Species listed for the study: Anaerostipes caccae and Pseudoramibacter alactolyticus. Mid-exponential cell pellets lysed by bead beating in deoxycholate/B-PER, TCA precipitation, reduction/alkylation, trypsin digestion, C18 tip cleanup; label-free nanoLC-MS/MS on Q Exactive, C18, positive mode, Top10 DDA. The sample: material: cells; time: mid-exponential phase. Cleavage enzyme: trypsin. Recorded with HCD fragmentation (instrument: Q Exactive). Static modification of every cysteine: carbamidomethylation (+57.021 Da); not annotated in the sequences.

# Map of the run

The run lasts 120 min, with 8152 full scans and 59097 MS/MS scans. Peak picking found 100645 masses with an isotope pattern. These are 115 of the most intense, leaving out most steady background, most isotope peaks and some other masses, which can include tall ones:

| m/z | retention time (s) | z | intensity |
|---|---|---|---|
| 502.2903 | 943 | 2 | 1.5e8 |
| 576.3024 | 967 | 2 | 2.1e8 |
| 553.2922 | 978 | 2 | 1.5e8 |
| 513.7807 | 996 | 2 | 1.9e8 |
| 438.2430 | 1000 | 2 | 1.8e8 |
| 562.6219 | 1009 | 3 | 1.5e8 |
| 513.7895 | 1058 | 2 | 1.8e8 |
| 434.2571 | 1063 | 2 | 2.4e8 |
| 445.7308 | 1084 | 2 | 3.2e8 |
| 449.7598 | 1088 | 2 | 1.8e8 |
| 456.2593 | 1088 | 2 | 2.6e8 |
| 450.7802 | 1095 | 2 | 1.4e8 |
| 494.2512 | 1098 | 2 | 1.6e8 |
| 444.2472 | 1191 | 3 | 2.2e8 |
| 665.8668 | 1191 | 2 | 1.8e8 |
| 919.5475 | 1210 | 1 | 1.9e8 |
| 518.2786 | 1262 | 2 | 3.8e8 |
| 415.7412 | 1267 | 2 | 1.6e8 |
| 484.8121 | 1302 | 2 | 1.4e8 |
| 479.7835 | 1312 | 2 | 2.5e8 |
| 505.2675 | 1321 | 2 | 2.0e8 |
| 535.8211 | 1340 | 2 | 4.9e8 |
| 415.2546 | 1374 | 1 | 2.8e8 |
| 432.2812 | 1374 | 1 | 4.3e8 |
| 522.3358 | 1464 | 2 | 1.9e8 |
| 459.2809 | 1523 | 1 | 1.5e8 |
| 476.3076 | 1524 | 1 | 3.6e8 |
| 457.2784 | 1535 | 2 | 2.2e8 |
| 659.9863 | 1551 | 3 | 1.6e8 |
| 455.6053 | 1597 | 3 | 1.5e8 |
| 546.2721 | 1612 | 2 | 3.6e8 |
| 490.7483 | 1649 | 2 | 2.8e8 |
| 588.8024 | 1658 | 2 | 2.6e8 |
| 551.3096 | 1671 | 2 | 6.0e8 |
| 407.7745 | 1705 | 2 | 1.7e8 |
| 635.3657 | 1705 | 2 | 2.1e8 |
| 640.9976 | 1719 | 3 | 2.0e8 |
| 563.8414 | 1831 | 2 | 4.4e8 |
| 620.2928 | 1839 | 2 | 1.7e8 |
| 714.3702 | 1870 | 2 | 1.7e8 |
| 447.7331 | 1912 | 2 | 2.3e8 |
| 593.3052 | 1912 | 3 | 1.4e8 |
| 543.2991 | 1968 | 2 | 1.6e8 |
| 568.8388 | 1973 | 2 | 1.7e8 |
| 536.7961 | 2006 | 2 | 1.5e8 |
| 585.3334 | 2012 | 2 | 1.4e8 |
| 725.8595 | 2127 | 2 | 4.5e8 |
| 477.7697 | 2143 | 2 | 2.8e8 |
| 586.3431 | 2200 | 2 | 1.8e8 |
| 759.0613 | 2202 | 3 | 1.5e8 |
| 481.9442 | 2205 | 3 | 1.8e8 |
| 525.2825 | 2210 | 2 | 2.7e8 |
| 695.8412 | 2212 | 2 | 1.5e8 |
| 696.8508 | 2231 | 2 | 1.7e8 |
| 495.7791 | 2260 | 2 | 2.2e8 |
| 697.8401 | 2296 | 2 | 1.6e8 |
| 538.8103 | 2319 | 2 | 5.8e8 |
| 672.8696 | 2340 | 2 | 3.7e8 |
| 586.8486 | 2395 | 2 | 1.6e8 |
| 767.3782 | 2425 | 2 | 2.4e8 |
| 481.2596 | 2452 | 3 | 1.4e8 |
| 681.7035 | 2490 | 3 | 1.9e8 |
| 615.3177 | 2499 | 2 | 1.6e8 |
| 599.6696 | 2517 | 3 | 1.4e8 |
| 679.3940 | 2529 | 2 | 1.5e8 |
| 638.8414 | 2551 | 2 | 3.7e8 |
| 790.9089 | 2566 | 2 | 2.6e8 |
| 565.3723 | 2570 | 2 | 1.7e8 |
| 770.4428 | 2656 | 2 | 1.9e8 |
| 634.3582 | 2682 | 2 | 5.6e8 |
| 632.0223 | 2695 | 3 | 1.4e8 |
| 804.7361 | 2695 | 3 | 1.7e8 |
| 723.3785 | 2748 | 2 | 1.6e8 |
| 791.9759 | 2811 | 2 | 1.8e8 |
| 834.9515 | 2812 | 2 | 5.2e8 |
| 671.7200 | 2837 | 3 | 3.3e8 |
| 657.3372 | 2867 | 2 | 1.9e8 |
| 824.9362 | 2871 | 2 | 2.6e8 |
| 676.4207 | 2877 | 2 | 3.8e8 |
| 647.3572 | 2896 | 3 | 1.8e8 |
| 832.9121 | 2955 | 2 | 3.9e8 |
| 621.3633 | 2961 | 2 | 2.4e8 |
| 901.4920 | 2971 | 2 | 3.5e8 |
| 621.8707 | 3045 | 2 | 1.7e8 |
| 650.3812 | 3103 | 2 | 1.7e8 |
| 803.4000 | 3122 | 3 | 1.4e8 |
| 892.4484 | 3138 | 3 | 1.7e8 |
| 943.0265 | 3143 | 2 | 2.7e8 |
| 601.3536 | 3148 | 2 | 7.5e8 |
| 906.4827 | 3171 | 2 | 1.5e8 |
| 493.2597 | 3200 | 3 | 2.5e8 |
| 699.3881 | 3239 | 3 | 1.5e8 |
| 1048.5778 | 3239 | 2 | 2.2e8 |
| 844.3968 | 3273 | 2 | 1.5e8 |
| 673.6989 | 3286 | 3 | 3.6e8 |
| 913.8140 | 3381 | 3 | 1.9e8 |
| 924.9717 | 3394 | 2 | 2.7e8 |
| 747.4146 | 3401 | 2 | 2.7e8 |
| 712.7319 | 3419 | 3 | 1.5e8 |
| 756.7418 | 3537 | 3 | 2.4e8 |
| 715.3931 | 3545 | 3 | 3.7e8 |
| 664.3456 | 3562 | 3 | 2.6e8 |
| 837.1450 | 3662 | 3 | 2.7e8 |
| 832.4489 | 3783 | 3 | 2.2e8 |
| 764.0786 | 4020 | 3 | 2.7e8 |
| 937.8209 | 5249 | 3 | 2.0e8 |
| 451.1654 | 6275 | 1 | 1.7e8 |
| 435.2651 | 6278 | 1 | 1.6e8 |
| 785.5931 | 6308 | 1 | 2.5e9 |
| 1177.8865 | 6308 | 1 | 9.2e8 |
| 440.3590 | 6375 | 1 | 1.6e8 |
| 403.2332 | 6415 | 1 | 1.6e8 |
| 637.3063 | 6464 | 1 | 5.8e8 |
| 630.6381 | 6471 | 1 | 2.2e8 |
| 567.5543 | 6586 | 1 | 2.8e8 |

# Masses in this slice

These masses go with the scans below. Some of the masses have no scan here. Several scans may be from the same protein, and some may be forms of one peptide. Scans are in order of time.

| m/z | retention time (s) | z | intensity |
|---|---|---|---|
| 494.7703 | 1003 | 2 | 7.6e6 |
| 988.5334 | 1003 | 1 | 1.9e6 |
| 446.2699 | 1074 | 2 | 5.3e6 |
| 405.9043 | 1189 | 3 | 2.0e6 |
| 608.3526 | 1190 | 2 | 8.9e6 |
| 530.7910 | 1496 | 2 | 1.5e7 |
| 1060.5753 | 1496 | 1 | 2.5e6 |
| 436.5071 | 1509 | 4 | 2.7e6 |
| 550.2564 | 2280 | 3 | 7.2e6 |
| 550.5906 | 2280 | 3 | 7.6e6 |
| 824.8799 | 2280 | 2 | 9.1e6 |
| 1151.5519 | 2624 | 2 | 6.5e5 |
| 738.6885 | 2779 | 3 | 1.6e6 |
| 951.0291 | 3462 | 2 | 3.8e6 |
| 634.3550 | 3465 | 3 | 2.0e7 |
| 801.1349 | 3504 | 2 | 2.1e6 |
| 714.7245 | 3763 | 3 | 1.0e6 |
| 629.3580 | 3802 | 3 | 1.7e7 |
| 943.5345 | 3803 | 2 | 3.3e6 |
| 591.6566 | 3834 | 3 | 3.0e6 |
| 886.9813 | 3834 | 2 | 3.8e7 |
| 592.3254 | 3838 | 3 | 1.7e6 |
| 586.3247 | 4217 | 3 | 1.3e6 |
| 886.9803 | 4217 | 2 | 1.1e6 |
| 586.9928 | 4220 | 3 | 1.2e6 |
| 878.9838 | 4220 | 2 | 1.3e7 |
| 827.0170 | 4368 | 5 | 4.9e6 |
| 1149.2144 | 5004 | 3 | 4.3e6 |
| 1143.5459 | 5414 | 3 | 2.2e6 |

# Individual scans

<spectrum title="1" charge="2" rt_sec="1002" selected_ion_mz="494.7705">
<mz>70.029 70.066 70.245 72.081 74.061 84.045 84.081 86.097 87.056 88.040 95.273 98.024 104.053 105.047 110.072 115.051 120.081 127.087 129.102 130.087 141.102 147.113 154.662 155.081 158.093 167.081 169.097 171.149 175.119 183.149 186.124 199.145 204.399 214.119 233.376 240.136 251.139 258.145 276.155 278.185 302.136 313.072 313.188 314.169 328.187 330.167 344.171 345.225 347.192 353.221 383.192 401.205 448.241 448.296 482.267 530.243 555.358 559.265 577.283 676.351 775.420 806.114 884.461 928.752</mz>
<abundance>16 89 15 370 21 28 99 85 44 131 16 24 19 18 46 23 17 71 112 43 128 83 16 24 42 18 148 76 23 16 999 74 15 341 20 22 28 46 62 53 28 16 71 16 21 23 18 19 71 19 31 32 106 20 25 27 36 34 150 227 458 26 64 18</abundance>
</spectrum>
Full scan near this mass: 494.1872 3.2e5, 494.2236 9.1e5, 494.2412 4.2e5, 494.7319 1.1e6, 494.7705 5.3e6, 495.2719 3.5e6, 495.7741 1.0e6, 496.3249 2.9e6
Sequences that fit:
1) NVVVETAEK	almost certain, 99%
From: Pyruvate, phosphate dikinase (ppdK, B0MAG9, Anaerostipes caccae)
Annotated peaks:
72.081,imm. V
74.061,imm. T
84.045,imm. E-H2O
84.081,imm. K-NH3
87.056,a1
129.102,y1-H2O
130.087,y1-NH3
147.113,y1
171.149,int. VV-CO
186.124,a2
199.145,int. VV
214.119,b2
258.145,y2-H2O
276.155,y2
302.136,int. ETA
313.188,b3
328.187,int. VVE
330.167,y3-NH3
347.192,y3
401.205,int. VETA
448.241,y4
577.283,y5
676.351,y6
775.420,y7

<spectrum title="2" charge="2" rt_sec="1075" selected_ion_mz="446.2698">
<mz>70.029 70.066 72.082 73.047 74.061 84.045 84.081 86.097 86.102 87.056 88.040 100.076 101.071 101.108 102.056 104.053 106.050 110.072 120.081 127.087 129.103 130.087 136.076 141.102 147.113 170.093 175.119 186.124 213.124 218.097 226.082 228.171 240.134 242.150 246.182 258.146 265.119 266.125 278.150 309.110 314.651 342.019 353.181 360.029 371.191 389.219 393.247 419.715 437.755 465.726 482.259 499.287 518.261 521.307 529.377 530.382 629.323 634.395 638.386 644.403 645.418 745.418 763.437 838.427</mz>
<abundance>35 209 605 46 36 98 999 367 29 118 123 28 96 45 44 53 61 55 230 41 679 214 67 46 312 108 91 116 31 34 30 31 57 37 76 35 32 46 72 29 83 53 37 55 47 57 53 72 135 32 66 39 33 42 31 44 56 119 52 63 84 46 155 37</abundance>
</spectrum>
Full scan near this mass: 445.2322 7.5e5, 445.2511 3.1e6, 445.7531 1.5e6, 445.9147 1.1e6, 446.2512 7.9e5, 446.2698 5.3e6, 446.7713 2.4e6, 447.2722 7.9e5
Sequences that fit:
1) KELQFVK	almost certain, 99%
From: Pyruvate, phosphate dikinase (ppdK, B0MAG9, Anaerostipes caccae)
Annotated peaks:
72.082,imm. V
84.045,imm. E-H2O
84.081,imm. K-NH3
86.097,imm. L/I
101.071,imm. Q
101.108,a1
102.056,imm. E
120.081,imm. F
129.103,y1-H2O
130.087,y1-NH3
147.113,y1
228.171,y2-H2O
240.134,b2-H2O
246.182,y2
258.146,b2
353.181,int. ELQ-H2O
371.191,int. ELQ
389.219,int. LQF
393.247,y3
437.755,prec-NH3 2+
482.259,b4-NH3
499.287,b4
518.261,int. ELQF
521.307,y4
629.323,b5-NH3
634.395,y5
745.418,b6
763.437,y6

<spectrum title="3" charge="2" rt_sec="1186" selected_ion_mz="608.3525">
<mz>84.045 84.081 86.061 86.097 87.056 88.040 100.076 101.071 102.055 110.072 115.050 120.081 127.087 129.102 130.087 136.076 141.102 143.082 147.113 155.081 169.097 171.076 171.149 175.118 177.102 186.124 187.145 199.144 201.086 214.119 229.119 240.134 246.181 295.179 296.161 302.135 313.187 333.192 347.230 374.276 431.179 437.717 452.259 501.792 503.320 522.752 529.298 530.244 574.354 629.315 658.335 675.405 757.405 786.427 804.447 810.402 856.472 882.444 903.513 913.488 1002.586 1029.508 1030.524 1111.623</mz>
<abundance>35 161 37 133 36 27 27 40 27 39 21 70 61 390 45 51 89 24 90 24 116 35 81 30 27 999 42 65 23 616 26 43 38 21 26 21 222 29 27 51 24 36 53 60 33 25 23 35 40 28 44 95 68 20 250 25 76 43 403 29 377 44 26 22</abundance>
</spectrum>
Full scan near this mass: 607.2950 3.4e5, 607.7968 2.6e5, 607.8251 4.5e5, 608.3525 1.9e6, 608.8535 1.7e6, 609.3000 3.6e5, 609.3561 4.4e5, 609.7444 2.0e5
Compared with scan 1, this peptide measures about 227.16 Da heavier. Recurring here: scan 1's b2, b3 and y1. Moved by the same mass: that scan's y2 to 503.320 (y4 here), y3 to 574.354 (y5 here), y4 to 675.405 (y6 here), y5 to 804.447 (y7 here), y6 to 903.513 (y8 here).
Sequences that fit:
1) NVVVETAEKVK	almost certain, 99%
From: Pyruvate, phosphate dikinase (ppdK, B0MAG9, Anaerostipes caccae)
Annotated peaks:
84.045,imm. E-H2O
84.081,imm. K-NH3
87.056,a1
102.055,imm. E
129.102,y1-H2O
130.087,y1-NH3
147.113,y1
171.149,int. VV-CO
186.124,a2
199.144,int. VV
201.086,int. AE
214.119,b2
229.119,int. VE
246.181,y2
295.179,b3-H2O
296.161,b3-NH3
302.135,int. ETA
313.187,b3
374.276,y3
431.179,int. ETAE
452.259,y8 2+
501.792,y9 2+
503.320,y4
574.354,y5
675.405,y6
804.447,y7
903.513,y8
1002.586,y9

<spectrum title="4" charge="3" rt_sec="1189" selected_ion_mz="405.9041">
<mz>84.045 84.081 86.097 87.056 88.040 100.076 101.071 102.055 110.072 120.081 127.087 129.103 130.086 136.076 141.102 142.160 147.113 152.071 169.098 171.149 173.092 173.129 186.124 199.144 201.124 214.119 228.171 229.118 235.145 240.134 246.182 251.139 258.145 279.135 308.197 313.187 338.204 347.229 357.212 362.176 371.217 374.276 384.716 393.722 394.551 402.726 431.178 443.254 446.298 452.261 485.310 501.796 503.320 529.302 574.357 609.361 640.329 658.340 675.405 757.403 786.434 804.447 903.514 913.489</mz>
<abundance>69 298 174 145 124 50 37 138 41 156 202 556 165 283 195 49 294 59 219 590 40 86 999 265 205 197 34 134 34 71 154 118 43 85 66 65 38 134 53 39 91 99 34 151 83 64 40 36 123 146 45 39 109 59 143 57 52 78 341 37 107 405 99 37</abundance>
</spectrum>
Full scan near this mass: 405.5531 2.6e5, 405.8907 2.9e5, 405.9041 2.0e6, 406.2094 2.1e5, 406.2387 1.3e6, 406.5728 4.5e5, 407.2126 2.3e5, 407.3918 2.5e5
Same neutral mass as scan 3, at another charge and at about the same time. Recurring here: scan 3's y3, y4, y5, y6, y7, y8, y8 2+ and y9 2+.
Sequences that fit:
1) NVVVETAEKVK	almost certain, 99%
From: Pyruvate, phosphate dikinase (ppdK, B0MAG9, Anaerostipes caccae)
Annotated peaks:
84.045,imm. E-H2O
84.081,imm. K-NH3
87.056,a1
102.055,imm. E
129.103,y1-H2O
130.086,y1-NH3
147.113,y1
171.149,int. VV-CO
173.092,int. TA
186.124,a2
199.144,int. VV
201.124,int. VE-CO
214.119,b2
228.171,y2-H2O
229.118,int. VE
240.134,int. EK-H2O
246.182,y2
258.145,int. EK
313.187,b3
338.204,y6 2+
357.212,int. EKV
374.276,y3
393.722,y7-H2O 2+
402.726,y7 2+
431.178,int. ETAE
443.254,y8-H2O 2+
452.261,y8 2+
485.310,y4-H2O
501.796,y9 2+
503.320,y4
574.357,y5
675.405,y6
786.434,y7-H2O
804.447,y7
903.514,y8

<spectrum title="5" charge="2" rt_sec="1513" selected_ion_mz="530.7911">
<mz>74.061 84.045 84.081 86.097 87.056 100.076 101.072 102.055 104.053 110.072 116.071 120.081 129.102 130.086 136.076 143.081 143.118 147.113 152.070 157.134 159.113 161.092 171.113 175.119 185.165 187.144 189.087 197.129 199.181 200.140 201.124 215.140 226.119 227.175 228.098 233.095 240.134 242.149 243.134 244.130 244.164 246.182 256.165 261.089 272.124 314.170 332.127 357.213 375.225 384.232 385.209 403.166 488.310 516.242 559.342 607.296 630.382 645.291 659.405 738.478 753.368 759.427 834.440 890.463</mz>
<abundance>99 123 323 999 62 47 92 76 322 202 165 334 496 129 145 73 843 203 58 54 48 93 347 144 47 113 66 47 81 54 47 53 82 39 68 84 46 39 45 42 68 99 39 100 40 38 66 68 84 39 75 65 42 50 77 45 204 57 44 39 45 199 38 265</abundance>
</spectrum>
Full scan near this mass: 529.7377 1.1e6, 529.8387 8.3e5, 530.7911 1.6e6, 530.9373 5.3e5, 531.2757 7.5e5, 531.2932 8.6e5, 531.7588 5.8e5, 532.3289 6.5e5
Sequences that fit:
1) AVMEAAIEVK	almost certain, 99%
From: Pyruvate, phosphate dikinase (ppdK, B0MAG9, Anaerostipes caccae)
Annotated peaks:
84.045,imm. E-H2O
84.081,imm. K-NH3
86.097,imm. L/I
102.055,imm. E
104.053,imm. M
129.102,y1-H2O
130.086,y1-NH3
143.081,int. AA
143.118,a2
147.113,y1
171.113,b2
215.140,int. IE-CO
233.095,int. ME-CO
243.134,int. IE
246.182,y2
256.165,int. AAI
261.089,int. ME
272.124,int. EAA
314.170,int. AIE
332.127,int. MEA
357.213,y3-H2O
375.225,y3
385.209,int. EAAI
403.166,int. MEAA
488.310,y4
559.342,y5
630.382,y6
759.427,y7
890.463,y8

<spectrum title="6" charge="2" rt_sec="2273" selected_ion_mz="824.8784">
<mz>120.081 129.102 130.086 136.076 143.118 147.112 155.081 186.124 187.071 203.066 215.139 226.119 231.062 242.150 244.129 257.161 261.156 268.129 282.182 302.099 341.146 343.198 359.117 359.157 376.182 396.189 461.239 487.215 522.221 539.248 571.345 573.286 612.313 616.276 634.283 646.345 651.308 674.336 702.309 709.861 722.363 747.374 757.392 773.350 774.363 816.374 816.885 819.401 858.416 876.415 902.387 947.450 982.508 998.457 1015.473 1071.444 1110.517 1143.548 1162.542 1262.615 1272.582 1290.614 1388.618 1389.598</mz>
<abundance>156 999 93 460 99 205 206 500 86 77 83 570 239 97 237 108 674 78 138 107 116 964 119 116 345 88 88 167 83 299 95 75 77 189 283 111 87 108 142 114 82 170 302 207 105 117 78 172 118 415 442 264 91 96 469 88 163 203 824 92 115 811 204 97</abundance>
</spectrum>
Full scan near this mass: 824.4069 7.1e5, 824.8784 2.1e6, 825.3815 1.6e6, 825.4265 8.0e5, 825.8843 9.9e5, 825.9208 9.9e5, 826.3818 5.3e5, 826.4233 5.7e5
Sequences that fit:
1) DDAGKFLEAYYDNK	almost certain, 99%
From: Pyruvate, phosphate dikinase (ppdK, B0MAG9, Anaerostipes caccae)
Annotated peaks:
120.081,imm. F
129.102,y1-H2O
130.086,y1-NH3
136.076,imm. Y
147.112,y1
186.124,int. GK
187.071,int. DA
203.066,a2
231.062,b2
244.129,y2-NH3
257.161,int. AGK
261.156,y2
302.099,b3
359.117,b4
359.157,y3-NH3
376.182,y3
461.239,int. FLEA
487.215,b5
522.221,y4-NH3
539.248,y4
616.276,b6-H2O
634.283,b6
674.336,y11 2+
702.309,y5
709.861,y12 2+
747.374,b7
773.350,y6
816.374,prec-NH3 2+
876.415,b8
902.387,y7
947.450,b9
998.457,y8-NH3
1015.473,y8
1110.517,b10
1162.542,y9
1388.618,b12

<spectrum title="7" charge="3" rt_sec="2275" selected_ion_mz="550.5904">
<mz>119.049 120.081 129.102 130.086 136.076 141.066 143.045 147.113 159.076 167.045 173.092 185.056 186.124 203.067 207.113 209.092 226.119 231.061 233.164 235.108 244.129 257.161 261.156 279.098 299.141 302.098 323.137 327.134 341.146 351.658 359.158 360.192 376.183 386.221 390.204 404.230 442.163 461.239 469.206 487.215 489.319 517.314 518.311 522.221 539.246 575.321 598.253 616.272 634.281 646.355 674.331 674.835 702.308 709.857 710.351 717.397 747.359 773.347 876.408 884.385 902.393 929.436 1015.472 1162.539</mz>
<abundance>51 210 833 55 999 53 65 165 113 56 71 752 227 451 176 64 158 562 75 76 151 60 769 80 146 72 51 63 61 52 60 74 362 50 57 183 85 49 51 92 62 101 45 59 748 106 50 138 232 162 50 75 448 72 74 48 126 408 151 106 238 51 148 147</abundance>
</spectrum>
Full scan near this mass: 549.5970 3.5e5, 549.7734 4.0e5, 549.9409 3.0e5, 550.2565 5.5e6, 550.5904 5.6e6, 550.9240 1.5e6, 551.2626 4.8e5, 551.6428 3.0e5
Sequences that fit:
1) DDAGKFLEAYYDNK picked at isotope +1	almost certain, 99%
From: Pyruvate, phosphate dikinase (ppdK, B0MAG9, Anaerostipes caccae)
Annotated peaks:
120.081,imm. F
129.102,y1-H2O
130.086,y1-NH3
136.076,imm. Y
147.113,y1
186.124,int. GK
203.067,a2
231.061,b2
235.108,b5-H2O 2+
244.129,y2-NH3
257.161,int. AGK
261.156,y2
279.098,int. YD
299.141,int. YY-CO
302.098,b3
327.134,int. YY
351.658,y5 2+
359.158,y3-NH3
376.183,y3
390.204,int. FLE
404.230,int. AGKF
442.163,int. YYD
461.239,int. FLEA
469.206,b5-H2O
487.215,b5
522.221,y4-NH3
539.246,y4
616.272,b6-H2O
634.281,b6
674.331,y11 2+
674.835,y11 2+ isotope
702.308,y5
709.857,y12 2+
747.359,b7
773.347,y6
876.408,b8
884.385,y7-H2O
902.393,y7
929.436,b9-H2O
1015.472,y8
1162.539,y9

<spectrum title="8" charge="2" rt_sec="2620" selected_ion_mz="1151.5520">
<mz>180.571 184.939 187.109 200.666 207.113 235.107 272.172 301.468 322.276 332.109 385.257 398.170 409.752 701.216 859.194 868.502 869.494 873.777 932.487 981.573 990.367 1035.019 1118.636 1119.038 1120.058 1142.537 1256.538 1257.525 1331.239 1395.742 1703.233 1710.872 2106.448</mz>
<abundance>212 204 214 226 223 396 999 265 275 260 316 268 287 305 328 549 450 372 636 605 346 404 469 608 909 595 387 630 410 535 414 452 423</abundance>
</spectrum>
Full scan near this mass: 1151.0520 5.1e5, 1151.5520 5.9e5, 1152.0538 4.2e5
Sequences that fit:
1) AYYESDINYHIGTM[Oxidation]IEIPR picked at isotope +1	highly likely, 85%
From: Pyruvate, phosphate dikinase (ppdK, B0MAG9, Anaerostipes caccae)
Annotated peaks:
207.113,a2
235.107,b2
272.172,y2
332.109,int. ESD
385.257,y3
398.170,b3
932.487,y8
981.573,y9-CH4SO
1118.636,y10-CH4SO
1142.537,prec-NH3 2+
1256.538,b10
1395.742,y12-CH4SO
1710.872,y15-CH4SO

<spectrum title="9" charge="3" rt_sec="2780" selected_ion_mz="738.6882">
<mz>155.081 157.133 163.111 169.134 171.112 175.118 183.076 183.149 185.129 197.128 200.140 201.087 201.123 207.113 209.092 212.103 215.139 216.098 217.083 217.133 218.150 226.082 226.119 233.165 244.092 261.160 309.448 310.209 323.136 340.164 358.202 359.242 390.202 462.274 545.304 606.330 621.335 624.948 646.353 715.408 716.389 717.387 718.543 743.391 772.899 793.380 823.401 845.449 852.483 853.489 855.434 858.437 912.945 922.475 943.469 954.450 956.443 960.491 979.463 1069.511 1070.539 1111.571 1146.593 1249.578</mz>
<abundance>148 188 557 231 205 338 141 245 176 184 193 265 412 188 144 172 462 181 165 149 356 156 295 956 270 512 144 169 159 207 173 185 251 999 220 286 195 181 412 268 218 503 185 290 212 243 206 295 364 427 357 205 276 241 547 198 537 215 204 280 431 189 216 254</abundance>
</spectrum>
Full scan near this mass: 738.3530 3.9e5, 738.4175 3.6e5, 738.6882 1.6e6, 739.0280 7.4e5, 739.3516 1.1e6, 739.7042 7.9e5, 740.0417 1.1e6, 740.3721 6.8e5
Sequences that fit:
1) FLEAYYDNKIYESDPFAK picked at isotope +1	highly likely, 90%
From: Pyruvate, phosphate dikinase (ppdK, B0MAG9, Anaerostipes caccae)
Annotated peaks:
200.140,y2-H2O
201.123,y2-NH3
218.150,y2
233.165,a2
261.160,b2
390.202,b3
462.274,y4
793.380,y7
956.443,y8
1069.511,y9

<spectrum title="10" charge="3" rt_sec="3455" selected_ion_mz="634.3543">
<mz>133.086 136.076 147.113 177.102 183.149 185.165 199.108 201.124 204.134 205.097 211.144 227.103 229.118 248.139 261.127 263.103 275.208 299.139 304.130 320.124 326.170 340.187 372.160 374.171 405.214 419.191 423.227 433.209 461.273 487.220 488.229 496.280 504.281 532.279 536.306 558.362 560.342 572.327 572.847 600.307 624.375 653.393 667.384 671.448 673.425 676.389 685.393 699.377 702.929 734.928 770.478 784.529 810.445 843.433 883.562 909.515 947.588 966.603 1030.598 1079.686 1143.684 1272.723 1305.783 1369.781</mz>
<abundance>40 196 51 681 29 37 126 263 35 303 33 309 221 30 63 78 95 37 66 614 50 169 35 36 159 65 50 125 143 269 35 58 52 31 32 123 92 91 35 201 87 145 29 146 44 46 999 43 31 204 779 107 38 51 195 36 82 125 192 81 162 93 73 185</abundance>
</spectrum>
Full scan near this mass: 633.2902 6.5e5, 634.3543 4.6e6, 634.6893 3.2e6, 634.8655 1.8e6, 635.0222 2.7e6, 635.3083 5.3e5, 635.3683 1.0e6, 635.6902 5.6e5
Sequences that fit:
1) GFDIVPEIM[Oxidation]IPLVGEKK	almost certain, 99%
From: Pyruvate, phosphate dikinase (ppdK, B0MAG9, Anaerostipes caccae)
Annotated peaks:
147.113,y1
177.102,a2
183.149,int. IP-CO
199.108,int. PE-CO
201.124,int. DI-CO
205.097,b2
211.144,int. IP
227.103,int. PE
229.118,int. DI
261.127,int. IM[Oxidation]
263.103,int. FD
275.208,y2
320.124,b3
326.170,int. VPE
340.187,int. PEI
405.214,a4
433.209,b4
461.273,y4
487.220,int. PEIM[Oxidation]
496.280,int. PLVGE
504.281,a5
532.279,b5
560.342,y5
600.307,int. PEIM[Oxidation]I
624.375,int. PLVGEK
653.393,y12-CH4SO 2+
673.425,y6
676.389,y12-H2O 2+
685.393,y12 2+
702.929,y13-CH4SO 2+
734.928,y13 2+
770.478,y7
883.562,y8
966.603,y9-CH4SO
1030.598,y9
1079.686,y10-CH4SO
1143.684,y10
1272.723,y11
1305.783,y12-CH4SO
1369.781,y12
Another precursor seems to contribute: ASYYLIGALLGK [z=2] - y2 204.134, y6 558.362, y7 671.448, y8 784.529, y9 947.588

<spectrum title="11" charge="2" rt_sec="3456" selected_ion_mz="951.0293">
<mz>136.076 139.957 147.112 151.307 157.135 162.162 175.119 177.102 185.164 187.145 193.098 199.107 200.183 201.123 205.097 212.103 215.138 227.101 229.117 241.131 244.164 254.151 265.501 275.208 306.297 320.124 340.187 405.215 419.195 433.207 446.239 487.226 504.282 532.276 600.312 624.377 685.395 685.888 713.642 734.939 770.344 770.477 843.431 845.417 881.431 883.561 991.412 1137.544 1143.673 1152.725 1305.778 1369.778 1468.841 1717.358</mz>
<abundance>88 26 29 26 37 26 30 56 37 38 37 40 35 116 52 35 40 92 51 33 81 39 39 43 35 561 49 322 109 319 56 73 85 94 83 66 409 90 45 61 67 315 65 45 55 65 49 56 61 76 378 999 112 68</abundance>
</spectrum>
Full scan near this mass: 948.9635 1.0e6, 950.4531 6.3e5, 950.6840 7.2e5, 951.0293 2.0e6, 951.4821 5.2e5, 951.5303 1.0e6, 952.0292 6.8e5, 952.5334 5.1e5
The same neutral mass as scan 10, at another charge and at about the same time. Recurring here: scan 10's b5, y1, y2, y7, y8, y10, y12 and y12 2+.
Sequences that fit:
1) GFDIVPEIM[Oxidation]IPLVGEKK	almost certain, 99%
From: Pyruvate, phosphate dikinase (ppdK, B0MAG9, Anaerostipes caccae)
Annotated peaks:
147.112,y1
177.102,a2
199.107,int. PE-CO
201.123,int. DI-CO
205.097,b2
227.101,int. PE
229.117,int. DI
275.208,y2
320.124,b3
340.187,int. PEI
405.215,a4
433.207,b4
504.282,a5
532.276,b5
685.395,y12 2+
770.477,y7
883.561,y8
1143.673,y10
1305.778,y12-CH4SO
1369.778,y12
1468.841,y13

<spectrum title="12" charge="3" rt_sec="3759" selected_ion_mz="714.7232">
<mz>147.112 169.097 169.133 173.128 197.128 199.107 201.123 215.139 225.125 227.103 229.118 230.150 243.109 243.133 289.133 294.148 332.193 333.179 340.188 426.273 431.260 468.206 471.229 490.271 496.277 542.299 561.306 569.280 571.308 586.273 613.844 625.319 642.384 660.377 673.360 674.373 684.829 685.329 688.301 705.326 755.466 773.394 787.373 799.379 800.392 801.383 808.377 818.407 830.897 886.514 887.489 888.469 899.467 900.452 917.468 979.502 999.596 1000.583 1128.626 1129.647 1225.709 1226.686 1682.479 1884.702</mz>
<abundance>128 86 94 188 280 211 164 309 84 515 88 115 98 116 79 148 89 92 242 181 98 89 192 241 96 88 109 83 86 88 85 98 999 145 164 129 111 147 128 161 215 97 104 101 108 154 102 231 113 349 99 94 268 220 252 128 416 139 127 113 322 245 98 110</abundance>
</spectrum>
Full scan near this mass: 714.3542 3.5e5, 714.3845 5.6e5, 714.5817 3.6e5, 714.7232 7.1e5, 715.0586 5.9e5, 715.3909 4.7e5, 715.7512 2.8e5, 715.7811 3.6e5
Sequences that fit:
1) QEKGFDIVPEIMIPLVGEK	almost certain, 99%
From: Pyruvate, phosphate dikinase (ppdK, B0MAG9, Anaerostipes caccae)
Annotated peaks:
147.112,y1
333.179,y3
340.188,int. PEI
471.229,int. PEIM
496.277,int. PLVGE
642.384,y6
688.301,b6-NH3
705.326,b6
755.466,y7
800.392,b7-H2O
801.383,b7-NH3
818.407,b7
886.514,y8
899.467,b8-H2O
900.452,b8-NH3
917.468,b8
999.596,y9
1128.626,y10
1225.709,y11

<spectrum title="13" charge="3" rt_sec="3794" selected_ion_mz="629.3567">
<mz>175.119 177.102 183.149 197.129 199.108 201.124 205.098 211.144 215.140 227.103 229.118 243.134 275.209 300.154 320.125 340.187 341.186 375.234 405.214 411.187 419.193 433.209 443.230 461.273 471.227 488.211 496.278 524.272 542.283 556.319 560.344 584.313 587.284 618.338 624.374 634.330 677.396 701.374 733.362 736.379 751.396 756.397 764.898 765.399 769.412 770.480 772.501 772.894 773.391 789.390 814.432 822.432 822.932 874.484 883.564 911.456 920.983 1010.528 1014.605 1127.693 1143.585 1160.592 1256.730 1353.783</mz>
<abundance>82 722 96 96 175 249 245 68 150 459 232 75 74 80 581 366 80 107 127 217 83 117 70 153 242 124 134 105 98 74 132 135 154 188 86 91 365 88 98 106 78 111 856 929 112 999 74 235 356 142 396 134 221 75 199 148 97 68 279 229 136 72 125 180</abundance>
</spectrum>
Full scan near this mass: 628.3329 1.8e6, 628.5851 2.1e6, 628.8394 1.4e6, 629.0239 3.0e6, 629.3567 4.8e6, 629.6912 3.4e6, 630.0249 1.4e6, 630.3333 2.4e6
Sequences that fit:
1) GFDIVPEIMIPLVGEKK picked at isotope +1	almost certain, 99%
From: Pyruvate, phosphate dikinase (ppdK, B0MAG9, Anaerostipes caccae)
Annotated peaks:
177.102,a2
205.098,b2
275.209,y2
320.125,b3
340.187,int. PEI
405.214,a4
433.209,b4
461.273,y4
471.227,int. PEIM
496.278,int. PLVGE
560.344,y5
584.313,int. PEIMI
624.374,int. PLVGEK
677.396,y12 2+
770.480,y7
883.564,y8
1014.605,y9
1127.693,y10
1256.730,y11
1353.783,y12

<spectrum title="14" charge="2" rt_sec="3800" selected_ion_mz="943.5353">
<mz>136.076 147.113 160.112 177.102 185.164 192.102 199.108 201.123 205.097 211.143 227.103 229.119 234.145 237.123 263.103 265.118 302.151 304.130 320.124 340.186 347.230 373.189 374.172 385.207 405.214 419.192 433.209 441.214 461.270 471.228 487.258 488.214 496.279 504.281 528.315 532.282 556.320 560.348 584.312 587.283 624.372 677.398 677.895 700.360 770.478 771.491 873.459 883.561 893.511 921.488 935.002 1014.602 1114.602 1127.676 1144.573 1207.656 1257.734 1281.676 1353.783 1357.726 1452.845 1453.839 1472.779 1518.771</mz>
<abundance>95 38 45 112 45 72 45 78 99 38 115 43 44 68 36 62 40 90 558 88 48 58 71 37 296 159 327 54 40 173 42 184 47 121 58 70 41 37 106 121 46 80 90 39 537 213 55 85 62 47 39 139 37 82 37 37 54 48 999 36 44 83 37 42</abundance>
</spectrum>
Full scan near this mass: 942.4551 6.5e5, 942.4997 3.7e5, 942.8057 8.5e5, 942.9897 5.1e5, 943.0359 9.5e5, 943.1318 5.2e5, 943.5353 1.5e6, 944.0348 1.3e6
Sequences that fit:
1) GFDIVPEIMIPLVGEKK picked at isotope +1	almost certain, 99%
From: Pyruvate, phosphate dikinase (ppdK, B0MAG9, Anaerostipes caccae)
Annotated peaks:
147.113,y1
177.102,a2
199.108,int. PE-CO
201.123,int. DI-CO
205.097,b2
211.143,int. IP
227.103,int. PE
229.119,int. DI
263.103,int. FD
320.124,b3
340.186,int. PEI
374.172,int. EIM
405.214,a4
433.209,b4
461.270,y4
471.228,int. PEIM
487.258,int. EIMI
496.279,int. PLVGE
504.281,a5
532.282,b5
560.348,y5
584.312,int. PEIMI
624.372,int. PLVGEK
677.398,y12 2+
677.895,y12 2+ isotope
770.478,y7
883.561,y8
1014.602,y9
1127.676,y10
1353.783,y12
1452.845,y13
1453.839,y13 isotope

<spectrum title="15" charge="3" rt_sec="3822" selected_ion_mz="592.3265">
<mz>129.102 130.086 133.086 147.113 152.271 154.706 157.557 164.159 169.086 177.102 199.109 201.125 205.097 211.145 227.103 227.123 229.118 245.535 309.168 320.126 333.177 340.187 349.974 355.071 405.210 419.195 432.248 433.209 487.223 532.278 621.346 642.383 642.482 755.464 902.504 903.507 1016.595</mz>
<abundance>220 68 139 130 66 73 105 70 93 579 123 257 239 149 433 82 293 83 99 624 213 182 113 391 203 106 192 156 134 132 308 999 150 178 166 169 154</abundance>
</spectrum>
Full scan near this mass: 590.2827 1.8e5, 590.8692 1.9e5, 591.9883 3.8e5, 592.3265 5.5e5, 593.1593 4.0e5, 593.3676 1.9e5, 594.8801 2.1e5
Sequences that fit:
1) GFDIVPEIM[Oxidation]IPLVGEK picked at isotope +2	almost certain, 99%
From: Pyruvate, phosphate dikinase (ppdK, B0MAG9, Anaerostipes caccae)
Annotated peaks:
129.102,y1-H2O
130.086,y1-NH3
147.113,y1
177.102,a2
199.109,int. PE-CO
201.125,int. DI-CO
205.097,b2
211.145,int. IP
227.103,int. PE
229.118,int. DI
320.126,b3
333.177,y3
340.187,int. PEI
432.248,y4
433.209,b4
487.223,int. PEIM[Oxidation]
532.278,b5
621.346,y11 2+
642.383,y6
755.464,y7
902.504,y8
903.507,y8 isotope

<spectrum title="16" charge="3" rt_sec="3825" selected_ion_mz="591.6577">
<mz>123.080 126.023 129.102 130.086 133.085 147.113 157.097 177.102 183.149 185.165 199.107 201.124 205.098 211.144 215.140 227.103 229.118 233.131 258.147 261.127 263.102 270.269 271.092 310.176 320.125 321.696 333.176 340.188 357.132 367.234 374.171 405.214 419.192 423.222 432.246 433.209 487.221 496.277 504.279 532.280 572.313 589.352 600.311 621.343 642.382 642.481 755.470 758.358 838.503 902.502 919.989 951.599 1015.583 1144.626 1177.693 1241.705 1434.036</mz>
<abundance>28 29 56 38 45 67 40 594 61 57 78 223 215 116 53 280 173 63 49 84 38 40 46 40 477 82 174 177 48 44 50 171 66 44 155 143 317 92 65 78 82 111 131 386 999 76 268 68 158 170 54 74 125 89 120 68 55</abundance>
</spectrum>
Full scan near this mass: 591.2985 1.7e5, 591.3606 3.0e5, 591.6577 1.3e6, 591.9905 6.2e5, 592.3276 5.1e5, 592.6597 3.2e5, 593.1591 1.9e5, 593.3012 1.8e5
Compared with scan 10, the neutral mass is about 128.09 Da lighter. Recurring here: scan 10's b2, b3, b4, b5 and y1. Shifted by that mass: that scan's y4 to 333.176 (y3 here), y5 to 432.246 (y4 here), y7 to 642.382 (y6 here), y8 to 755.470 (y7 here), y9 to 902.502 (y8 here).
Sequences that fit:
1) GFDIVPEIM[Oxidation]IPLVGEK	almost certain, 99%
From: Pyruvate, phosphate dikinase (ppdK, B0MAG9, Anaerostipes caccae)
Annotated peaks:
129.102,y1-H2O
130.086,y1-NH3
147.113,y1
157.097,int. VG
177.102,a2
183.149,int. IP-CO
199.107,int. PE-CO
201.124,int. DI-CO
205.098,b2
211.144,int. IP
227.103,int. PE
229.118,int. DI
233.131,int. IM[Oxidation]-CO
258.147,y2-H2O
261.127,int. IM[Oxidation]
263.102,int. FD
320.125,b3
321.696,y6 2+
333.176,y3
340.188,int. PEI
367.234,int. PLVG
405.214,a4
432.246,y4
433.209,b4
487.221,int. PEIM[Oxidation]
496.277,int. PLVGE
504.279,a5
532.280,b5
600.311,int. PEIM[Oxidation]I
621.343,y11 2+
642.382,y6
755.470,y7
838.503,y8-CH4SO
902.502,y8
1015.583,y9
1144.626,y10

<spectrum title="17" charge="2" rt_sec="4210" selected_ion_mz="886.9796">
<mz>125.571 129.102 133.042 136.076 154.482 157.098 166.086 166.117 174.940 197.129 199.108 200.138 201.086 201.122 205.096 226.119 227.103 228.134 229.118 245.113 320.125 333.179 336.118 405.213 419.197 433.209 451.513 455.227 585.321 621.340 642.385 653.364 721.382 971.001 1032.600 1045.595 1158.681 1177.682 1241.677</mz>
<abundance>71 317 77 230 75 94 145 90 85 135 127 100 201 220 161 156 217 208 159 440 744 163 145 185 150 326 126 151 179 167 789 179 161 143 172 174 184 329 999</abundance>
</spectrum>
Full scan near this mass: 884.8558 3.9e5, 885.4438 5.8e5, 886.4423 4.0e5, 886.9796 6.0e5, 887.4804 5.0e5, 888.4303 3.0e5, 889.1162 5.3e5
Same neutral mass as scan 16, at another charge, but 6 min later. Shared peaks include that scan's b2, b3, b4, y3, y6 and y11 2+.
Sequences that fit:
1) GFDIVPEIM[Oxidation]IPLVGEK	highly likely, 90%
From: Pyruvate, phosphate dikinase (ppdK, B0MAG9, Anaerostipes caccae)
Annotated peaks:
129.102,y1-H2O
205.096,b2
320.125,b3
333.179,y3
405.213,a4
433.209,b4
621.340,y11 2+
642.385,y6
1177.682,y11-CH4SO
1241.677,y11

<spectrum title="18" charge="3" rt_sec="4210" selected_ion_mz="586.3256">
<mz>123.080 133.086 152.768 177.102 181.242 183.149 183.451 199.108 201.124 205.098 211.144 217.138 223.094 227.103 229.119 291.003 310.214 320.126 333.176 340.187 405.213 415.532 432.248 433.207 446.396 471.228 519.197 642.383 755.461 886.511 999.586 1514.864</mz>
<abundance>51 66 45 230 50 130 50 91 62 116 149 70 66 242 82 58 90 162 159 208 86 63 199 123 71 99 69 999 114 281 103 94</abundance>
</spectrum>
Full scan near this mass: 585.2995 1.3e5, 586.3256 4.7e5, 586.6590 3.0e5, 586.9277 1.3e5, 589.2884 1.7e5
Compared with scan 17, the neutral mass is about 15.99 Da lighter. Shared peaks include scan 17's b2, b3, b4, y3 and y6.
Sequences that fit:
1) GFDIVPEIMIPLVGEK	almost certain, 99%
From: Pyruvate, phosphate dikinase (ppdK, B0MAG9, Anaerostipes caccae)
Annotated peaks:
177.102,a2
183.149,int. IP-CO
199.108,int. PE-CO
201.124,int. DI-CO
205.098,b2
211.144,int. IP
227.103,int. PE
229.119,int. DI
310.214,int. IVP
320.126,b3
333.176,y3
340.187,int. PEI
405.213,a4
432.248,y4
433.207,b4
471.228,int. PEIM
642.383,y6
755.461,y7
886.511,y8
999.586,y9

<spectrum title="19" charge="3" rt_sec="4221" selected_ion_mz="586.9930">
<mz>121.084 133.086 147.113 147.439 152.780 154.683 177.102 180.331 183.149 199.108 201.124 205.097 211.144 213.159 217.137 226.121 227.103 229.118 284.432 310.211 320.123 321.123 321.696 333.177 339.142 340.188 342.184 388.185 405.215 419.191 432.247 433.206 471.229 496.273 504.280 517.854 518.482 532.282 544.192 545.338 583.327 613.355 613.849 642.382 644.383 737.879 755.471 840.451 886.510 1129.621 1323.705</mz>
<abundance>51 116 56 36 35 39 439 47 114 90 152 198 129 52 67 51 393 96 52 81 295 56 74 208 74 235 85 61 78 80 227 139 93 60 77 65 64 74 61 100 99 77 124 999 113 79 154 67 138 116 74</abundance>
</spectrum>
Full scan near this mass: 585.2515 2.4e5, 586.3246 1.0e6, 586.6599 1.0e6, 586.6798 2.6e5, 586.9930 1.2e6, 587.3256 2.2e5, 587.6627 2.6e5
Sequences that fit:
1) GFDIVPEIMIPLVGEK picked at isotope +2	almost certain, 99%
From: Pyruvate, phosphate dikinase (ppdK, B0MAG9, Anaerostipes caccae)
Annotated peaks:
147.113,y1
177.102,a2
183.149,int. IP-CO
199.108,int. PE-CO
201.124,int. DI-CO
205.097,b2
211.144,int. IP
213.159,int. IV
227.103,int. PE
229.118,int. DI
310.211,int. IVP
320.123,b3
321.696,y6 2+
333.177,y3
340.188,int. PEI
342.184,int. MIP
405.215,a4
432.247,y4
433.206,b4
471.229,int. PEIM
504.280,a5
532.282,b5
545.338,y5
613.355,y11 2+
642.382,y6
755.471,y7
886.510,y8

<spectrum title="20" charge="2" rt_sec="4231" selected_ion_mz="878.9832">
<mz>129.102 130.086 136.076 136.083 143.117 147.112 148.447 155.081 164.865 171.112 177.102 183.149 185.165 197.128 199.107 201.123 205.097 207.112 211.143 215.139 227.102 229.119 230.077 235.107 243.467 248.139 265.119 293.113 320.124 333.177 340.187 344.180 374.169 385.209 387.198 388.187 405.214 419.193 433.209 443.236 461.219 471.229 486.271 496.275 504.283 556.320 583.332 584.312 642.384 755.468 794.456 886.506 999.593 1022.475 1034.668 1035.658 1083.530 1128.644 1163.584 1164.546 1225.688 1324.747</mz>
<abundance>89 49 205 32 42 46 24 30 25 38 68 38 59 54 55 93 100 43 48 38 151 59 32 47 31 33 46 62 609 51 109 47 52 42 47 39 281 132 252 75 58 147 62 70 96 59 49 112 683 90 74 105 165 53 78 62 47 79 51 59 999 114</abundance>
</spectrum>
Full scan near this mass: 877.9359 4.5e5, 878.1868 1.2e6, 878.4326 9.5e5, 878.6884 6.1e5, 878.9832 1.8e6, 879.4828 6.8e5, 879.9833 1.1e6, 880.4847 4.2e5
Same neutral mass as scan 18, at another charge and at about the same time. The peaks in common include scan 18's b2, b3, b4, y3, y6, y7, y8 and y9.
Sequences that fit:
1) GFDIVPEIMIPLVGEK	almost certain, 99%
From: Pyruvate, phosphate dikinase (ppdK, B0MAG9, Anaerostipes caccae)
Annotated peaks:
129.102,y1-H2O
130.086,y1-NH3
147.112,y1
177.102,a2
183.149,int. IP-CO
197.128,int. VP
199.107,int. PE-CO
201.123,int. DI-CO
205.097,b2
211.143,int. IP
227.102,int. PE
229.119,int. DI
320.124,b3
333.177,y3
340.187,int. PEI
405.214,a4
433.209,b4
471.229,int. PEIM
496.275,int. PLVGE
584.312,int. PEIMI
642.384,y6
755.468,y7
886.506,y8
999.593,y9
1128.644,y10
1225.688,y11
1324.747,y12

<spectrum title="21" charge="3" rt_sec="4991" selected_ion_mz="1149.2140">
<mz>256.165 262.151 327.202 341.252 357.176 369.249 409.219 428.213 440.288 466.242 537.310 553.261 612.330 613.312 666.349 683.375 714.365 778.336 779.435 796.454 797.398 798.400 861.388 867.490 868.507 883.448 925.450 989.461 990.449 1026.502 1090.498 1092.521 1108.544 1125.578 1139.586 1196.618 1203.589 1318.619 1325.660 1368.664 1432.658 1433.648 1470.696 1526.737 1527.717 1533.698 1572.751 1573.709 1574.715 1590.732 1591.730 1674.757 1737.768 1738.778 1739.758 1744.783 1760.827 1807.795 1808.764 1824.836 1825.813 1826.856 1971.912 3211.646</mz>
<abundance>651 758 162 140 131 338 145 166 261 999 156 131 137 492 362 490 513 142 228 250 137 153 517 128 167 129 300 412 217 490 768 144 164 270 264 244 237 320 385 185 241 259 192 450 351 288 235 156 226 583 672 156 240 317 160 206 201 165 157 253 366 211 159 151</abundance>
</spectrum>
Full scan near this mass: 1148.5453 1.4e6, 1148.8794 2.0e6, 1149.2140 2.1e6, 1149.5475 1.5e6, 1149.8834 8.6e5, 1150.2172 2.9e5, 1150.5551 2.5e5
Sequences that fit:
1) AALLANEIAEEAEFFSFGTNDLTQM[Oxidation]TFGFSR picked at isotope +2	almost certain, 98%
From: Pyruvate, phosphate dikinase (ppdK, B0MAG9, Anaerostipes caccae)
Annotated peaks:
256.165,b3
262.151,y2
341.252,a4
357.176,int. NEI
369.249,b4
409.219,y3
428.213,int. LANE
440.288,b5
466.242,y4
537.310,b6-NH3
613.312,y5
666.349,b7-NH3
683.375,b7
714.365,y6
779.435,b8-NH3
796.454,b8
797.398,y7-CH4SO
798.400,y7-CH4SO isotope
861.388,y7
867.490,b9
925.450,y8-CH4SO
989.461,y8
1026.502,y9-CH4SO
1090.498,y9
1108.544,b11-NH3
1125.578,b11
1139.586,y10-CH4SO
1196.618,b12
1203.589,y10
1318.619,y11
1325.660,b13
1368.664,y12-CH4SO
1432.658,y12
1533.698,y13
1573.709,y14-NH3
1574.715,y14-NH3 isotope
1590.732,y14
1591.730,y14 isotope
1737.768,y15
1738.778,y15 isotope
1760.827,y16-CH4SO
1807.795,y16-NH3
1824.836,y16
1971.912,y17

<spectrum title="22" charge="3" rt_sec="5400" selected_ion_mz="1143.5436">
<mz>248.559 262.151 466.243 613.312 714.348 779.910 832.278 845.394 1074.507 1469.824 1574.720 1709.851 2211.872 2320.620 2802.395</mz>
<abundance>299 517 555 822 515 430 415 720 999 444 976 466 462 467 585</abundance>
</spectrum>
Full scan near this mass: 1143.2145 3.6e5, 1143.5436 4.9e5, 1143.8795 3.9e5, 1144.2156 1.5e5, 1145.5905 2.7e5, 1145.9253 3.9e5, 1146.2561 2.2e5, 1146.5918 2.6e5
Sequences that fit:
1) AALLANEIAEEAEFFSFGTNDLTQMTFGFSR picked at isotope +1	less likely, 35%
2) AALLAN[Deamidated]EIAEEAEFFSFGTNDLTQMTFGFSR	less likely, 25%
Deamidation and a 13C precursor both add about 1 Da.
From: Pyruvate, phosphate dikinase (ppdK, B0MAG9, Anaerostipes caccae), if the peptide is right
Annotated peaks, assuming the first:
262.151,y2
466.243,y4
613.312,y5
714.348,y6
845.394,y7
1074.507,y9
1574.720,y14

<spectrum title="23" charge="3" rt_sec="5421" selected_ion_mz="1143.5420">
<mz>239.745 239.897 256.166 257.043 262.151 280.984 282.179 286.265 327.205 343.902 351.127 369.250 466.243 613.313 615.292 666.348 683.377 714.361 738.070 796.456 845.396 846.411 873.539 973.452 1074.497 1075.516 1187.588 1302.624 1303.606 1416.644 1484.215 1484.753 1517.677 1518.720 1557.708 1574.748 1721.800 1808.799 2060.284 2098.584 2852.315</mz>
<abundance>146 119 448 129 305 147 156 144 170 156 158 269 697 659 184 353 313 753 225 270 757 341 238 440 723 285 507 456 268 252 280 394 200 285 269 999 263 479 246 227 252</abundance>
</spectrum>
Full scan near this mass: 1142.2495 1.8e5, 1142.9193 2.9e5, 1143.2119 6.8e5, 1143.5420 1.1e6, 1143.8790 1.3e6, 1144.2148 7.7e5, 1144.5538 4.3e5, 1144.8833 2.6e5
Sequences that fit:
1) AALLANEIAEEAEFFSFGTNDLTQMTFGFSR picked at isotope +1	almost certain, 98%
From: Pyruvate, phosphate dikinase (ppdK, B0MAG9, Anaerostipes caccae)
Annotated peaks:
256.166,b3
262.151,y2
369.250,b4
466.243,y4
613.313,y5
666.348,b7-NH3
683.377,b7
714.361,y6
796.456,b8
845.396,y7
973.452,y8
1074.497,y9
1187.588,y10
1302.624,y11
1416.644,y12
1517.677,y13
1557.708,y14-NH3
1574.748,y14
1721.800,y15
1808.799,y16

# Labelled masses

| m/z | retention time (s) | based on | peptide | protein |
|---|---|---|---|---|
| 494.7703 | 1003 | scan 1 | NVVVETAEK | ppdK |
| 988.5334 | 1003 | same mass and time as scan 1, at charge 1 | NVVVETAEK | ppdK |
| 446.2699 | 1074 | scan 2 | KELQFVK | ppdK |
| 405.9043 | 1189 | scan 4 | NVVVETAEKVK | ppdK |
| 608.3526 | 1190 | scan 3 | NVVVETAEKVK | ppdK |
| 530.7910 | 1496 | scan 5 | AVMEAAIEVK | ppdK |
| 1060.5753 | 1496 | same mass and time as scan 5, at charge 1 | AVMEAAIEVK | ppdK |
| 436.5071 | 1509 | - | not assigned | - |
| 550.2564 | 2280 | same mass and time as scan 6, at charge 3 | DDAGKFLEAYYDNK | ppdK |
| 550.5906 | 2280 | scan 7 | DDAGKFLEAYYDNK picked at isotope +1 | ppdK |
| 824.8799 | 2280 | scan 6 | DDAGKFLEAYYDNK | ppdK |
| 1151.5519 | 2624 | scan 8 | AYYESDINYHIGTM[Oxidation]IEIPR picked at isotope +1 | ppdK |
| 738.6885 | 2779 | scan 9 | FLEAYYDNKIYESDPFAK picked at isotope +1 | ppdK |
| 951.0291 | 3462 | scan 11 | GFDIVPEIM[Oxidation]IPLVGEKK | ppdK |
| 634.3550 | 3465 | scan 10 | GFDIVPEIM[Oxidation]IPLVGEKK | ppdK |
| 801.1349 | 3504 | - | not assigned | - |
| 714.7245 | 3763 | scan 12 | QEKGFDIVPEIMIPLVGEK | ppdK |
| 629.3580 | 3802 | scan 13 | GFDIVPEIMIPLVGEKK picked at isotope +1 | ppdK |
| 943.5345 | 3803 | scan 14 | GFDIVPEIMIPLVGEKK picked at isotope +1 | ppdK |
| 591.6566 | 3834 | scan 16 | GFDIVPEIM[Oxidation]IPLVGEK | ppdK |
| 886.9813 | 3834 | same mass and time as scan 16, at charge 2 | GFDIVPEIM[Oxidation]IPLVGEK | ppdK |
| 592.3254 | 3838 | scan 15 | GFDIVPEIM[Oxidation]IPLVGEK picked at isotope +2 | ppdK |
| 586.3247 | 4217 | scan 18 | GFDIVPEIMIPLVGEK | ppdK |
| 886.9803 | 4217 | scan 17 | GFDIVPEIM[Oxidation]IPLVGEK | ppdK |
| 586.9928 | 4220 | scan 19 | GFDIVPEIMIPLVGEK picked at isotope +2 | ppdK |
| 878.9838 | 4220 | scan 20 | GFDIVPEIMIPLVGEK | ppdK |
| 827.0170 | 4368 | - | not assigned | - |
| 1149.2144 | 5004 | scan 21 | AALLANEIAEEAEFFSFGTNDLTQM[Oxidation]TFGFSR picked at isotope +2 | ppdK |
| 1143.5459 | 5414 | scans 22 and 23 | AALLANEIAEEAEFFSFGTNDLTQMTFGFSR picked at isotope +1 | ppdK |

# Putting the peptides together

- Scans 1, 2, 3, 4, 5, 6, 7, 8, 9, 10, 11, 12, 13, 14, 15, 16, 17, 18, 19, 20, 21 and 23: 11 peptides of Pyruvate, phosphate dikinase (ppdK, B0MAG9, Anaerostipes caccae). These scans cover residues 683-802 of its 874 residues. Scan 22 may belong here too.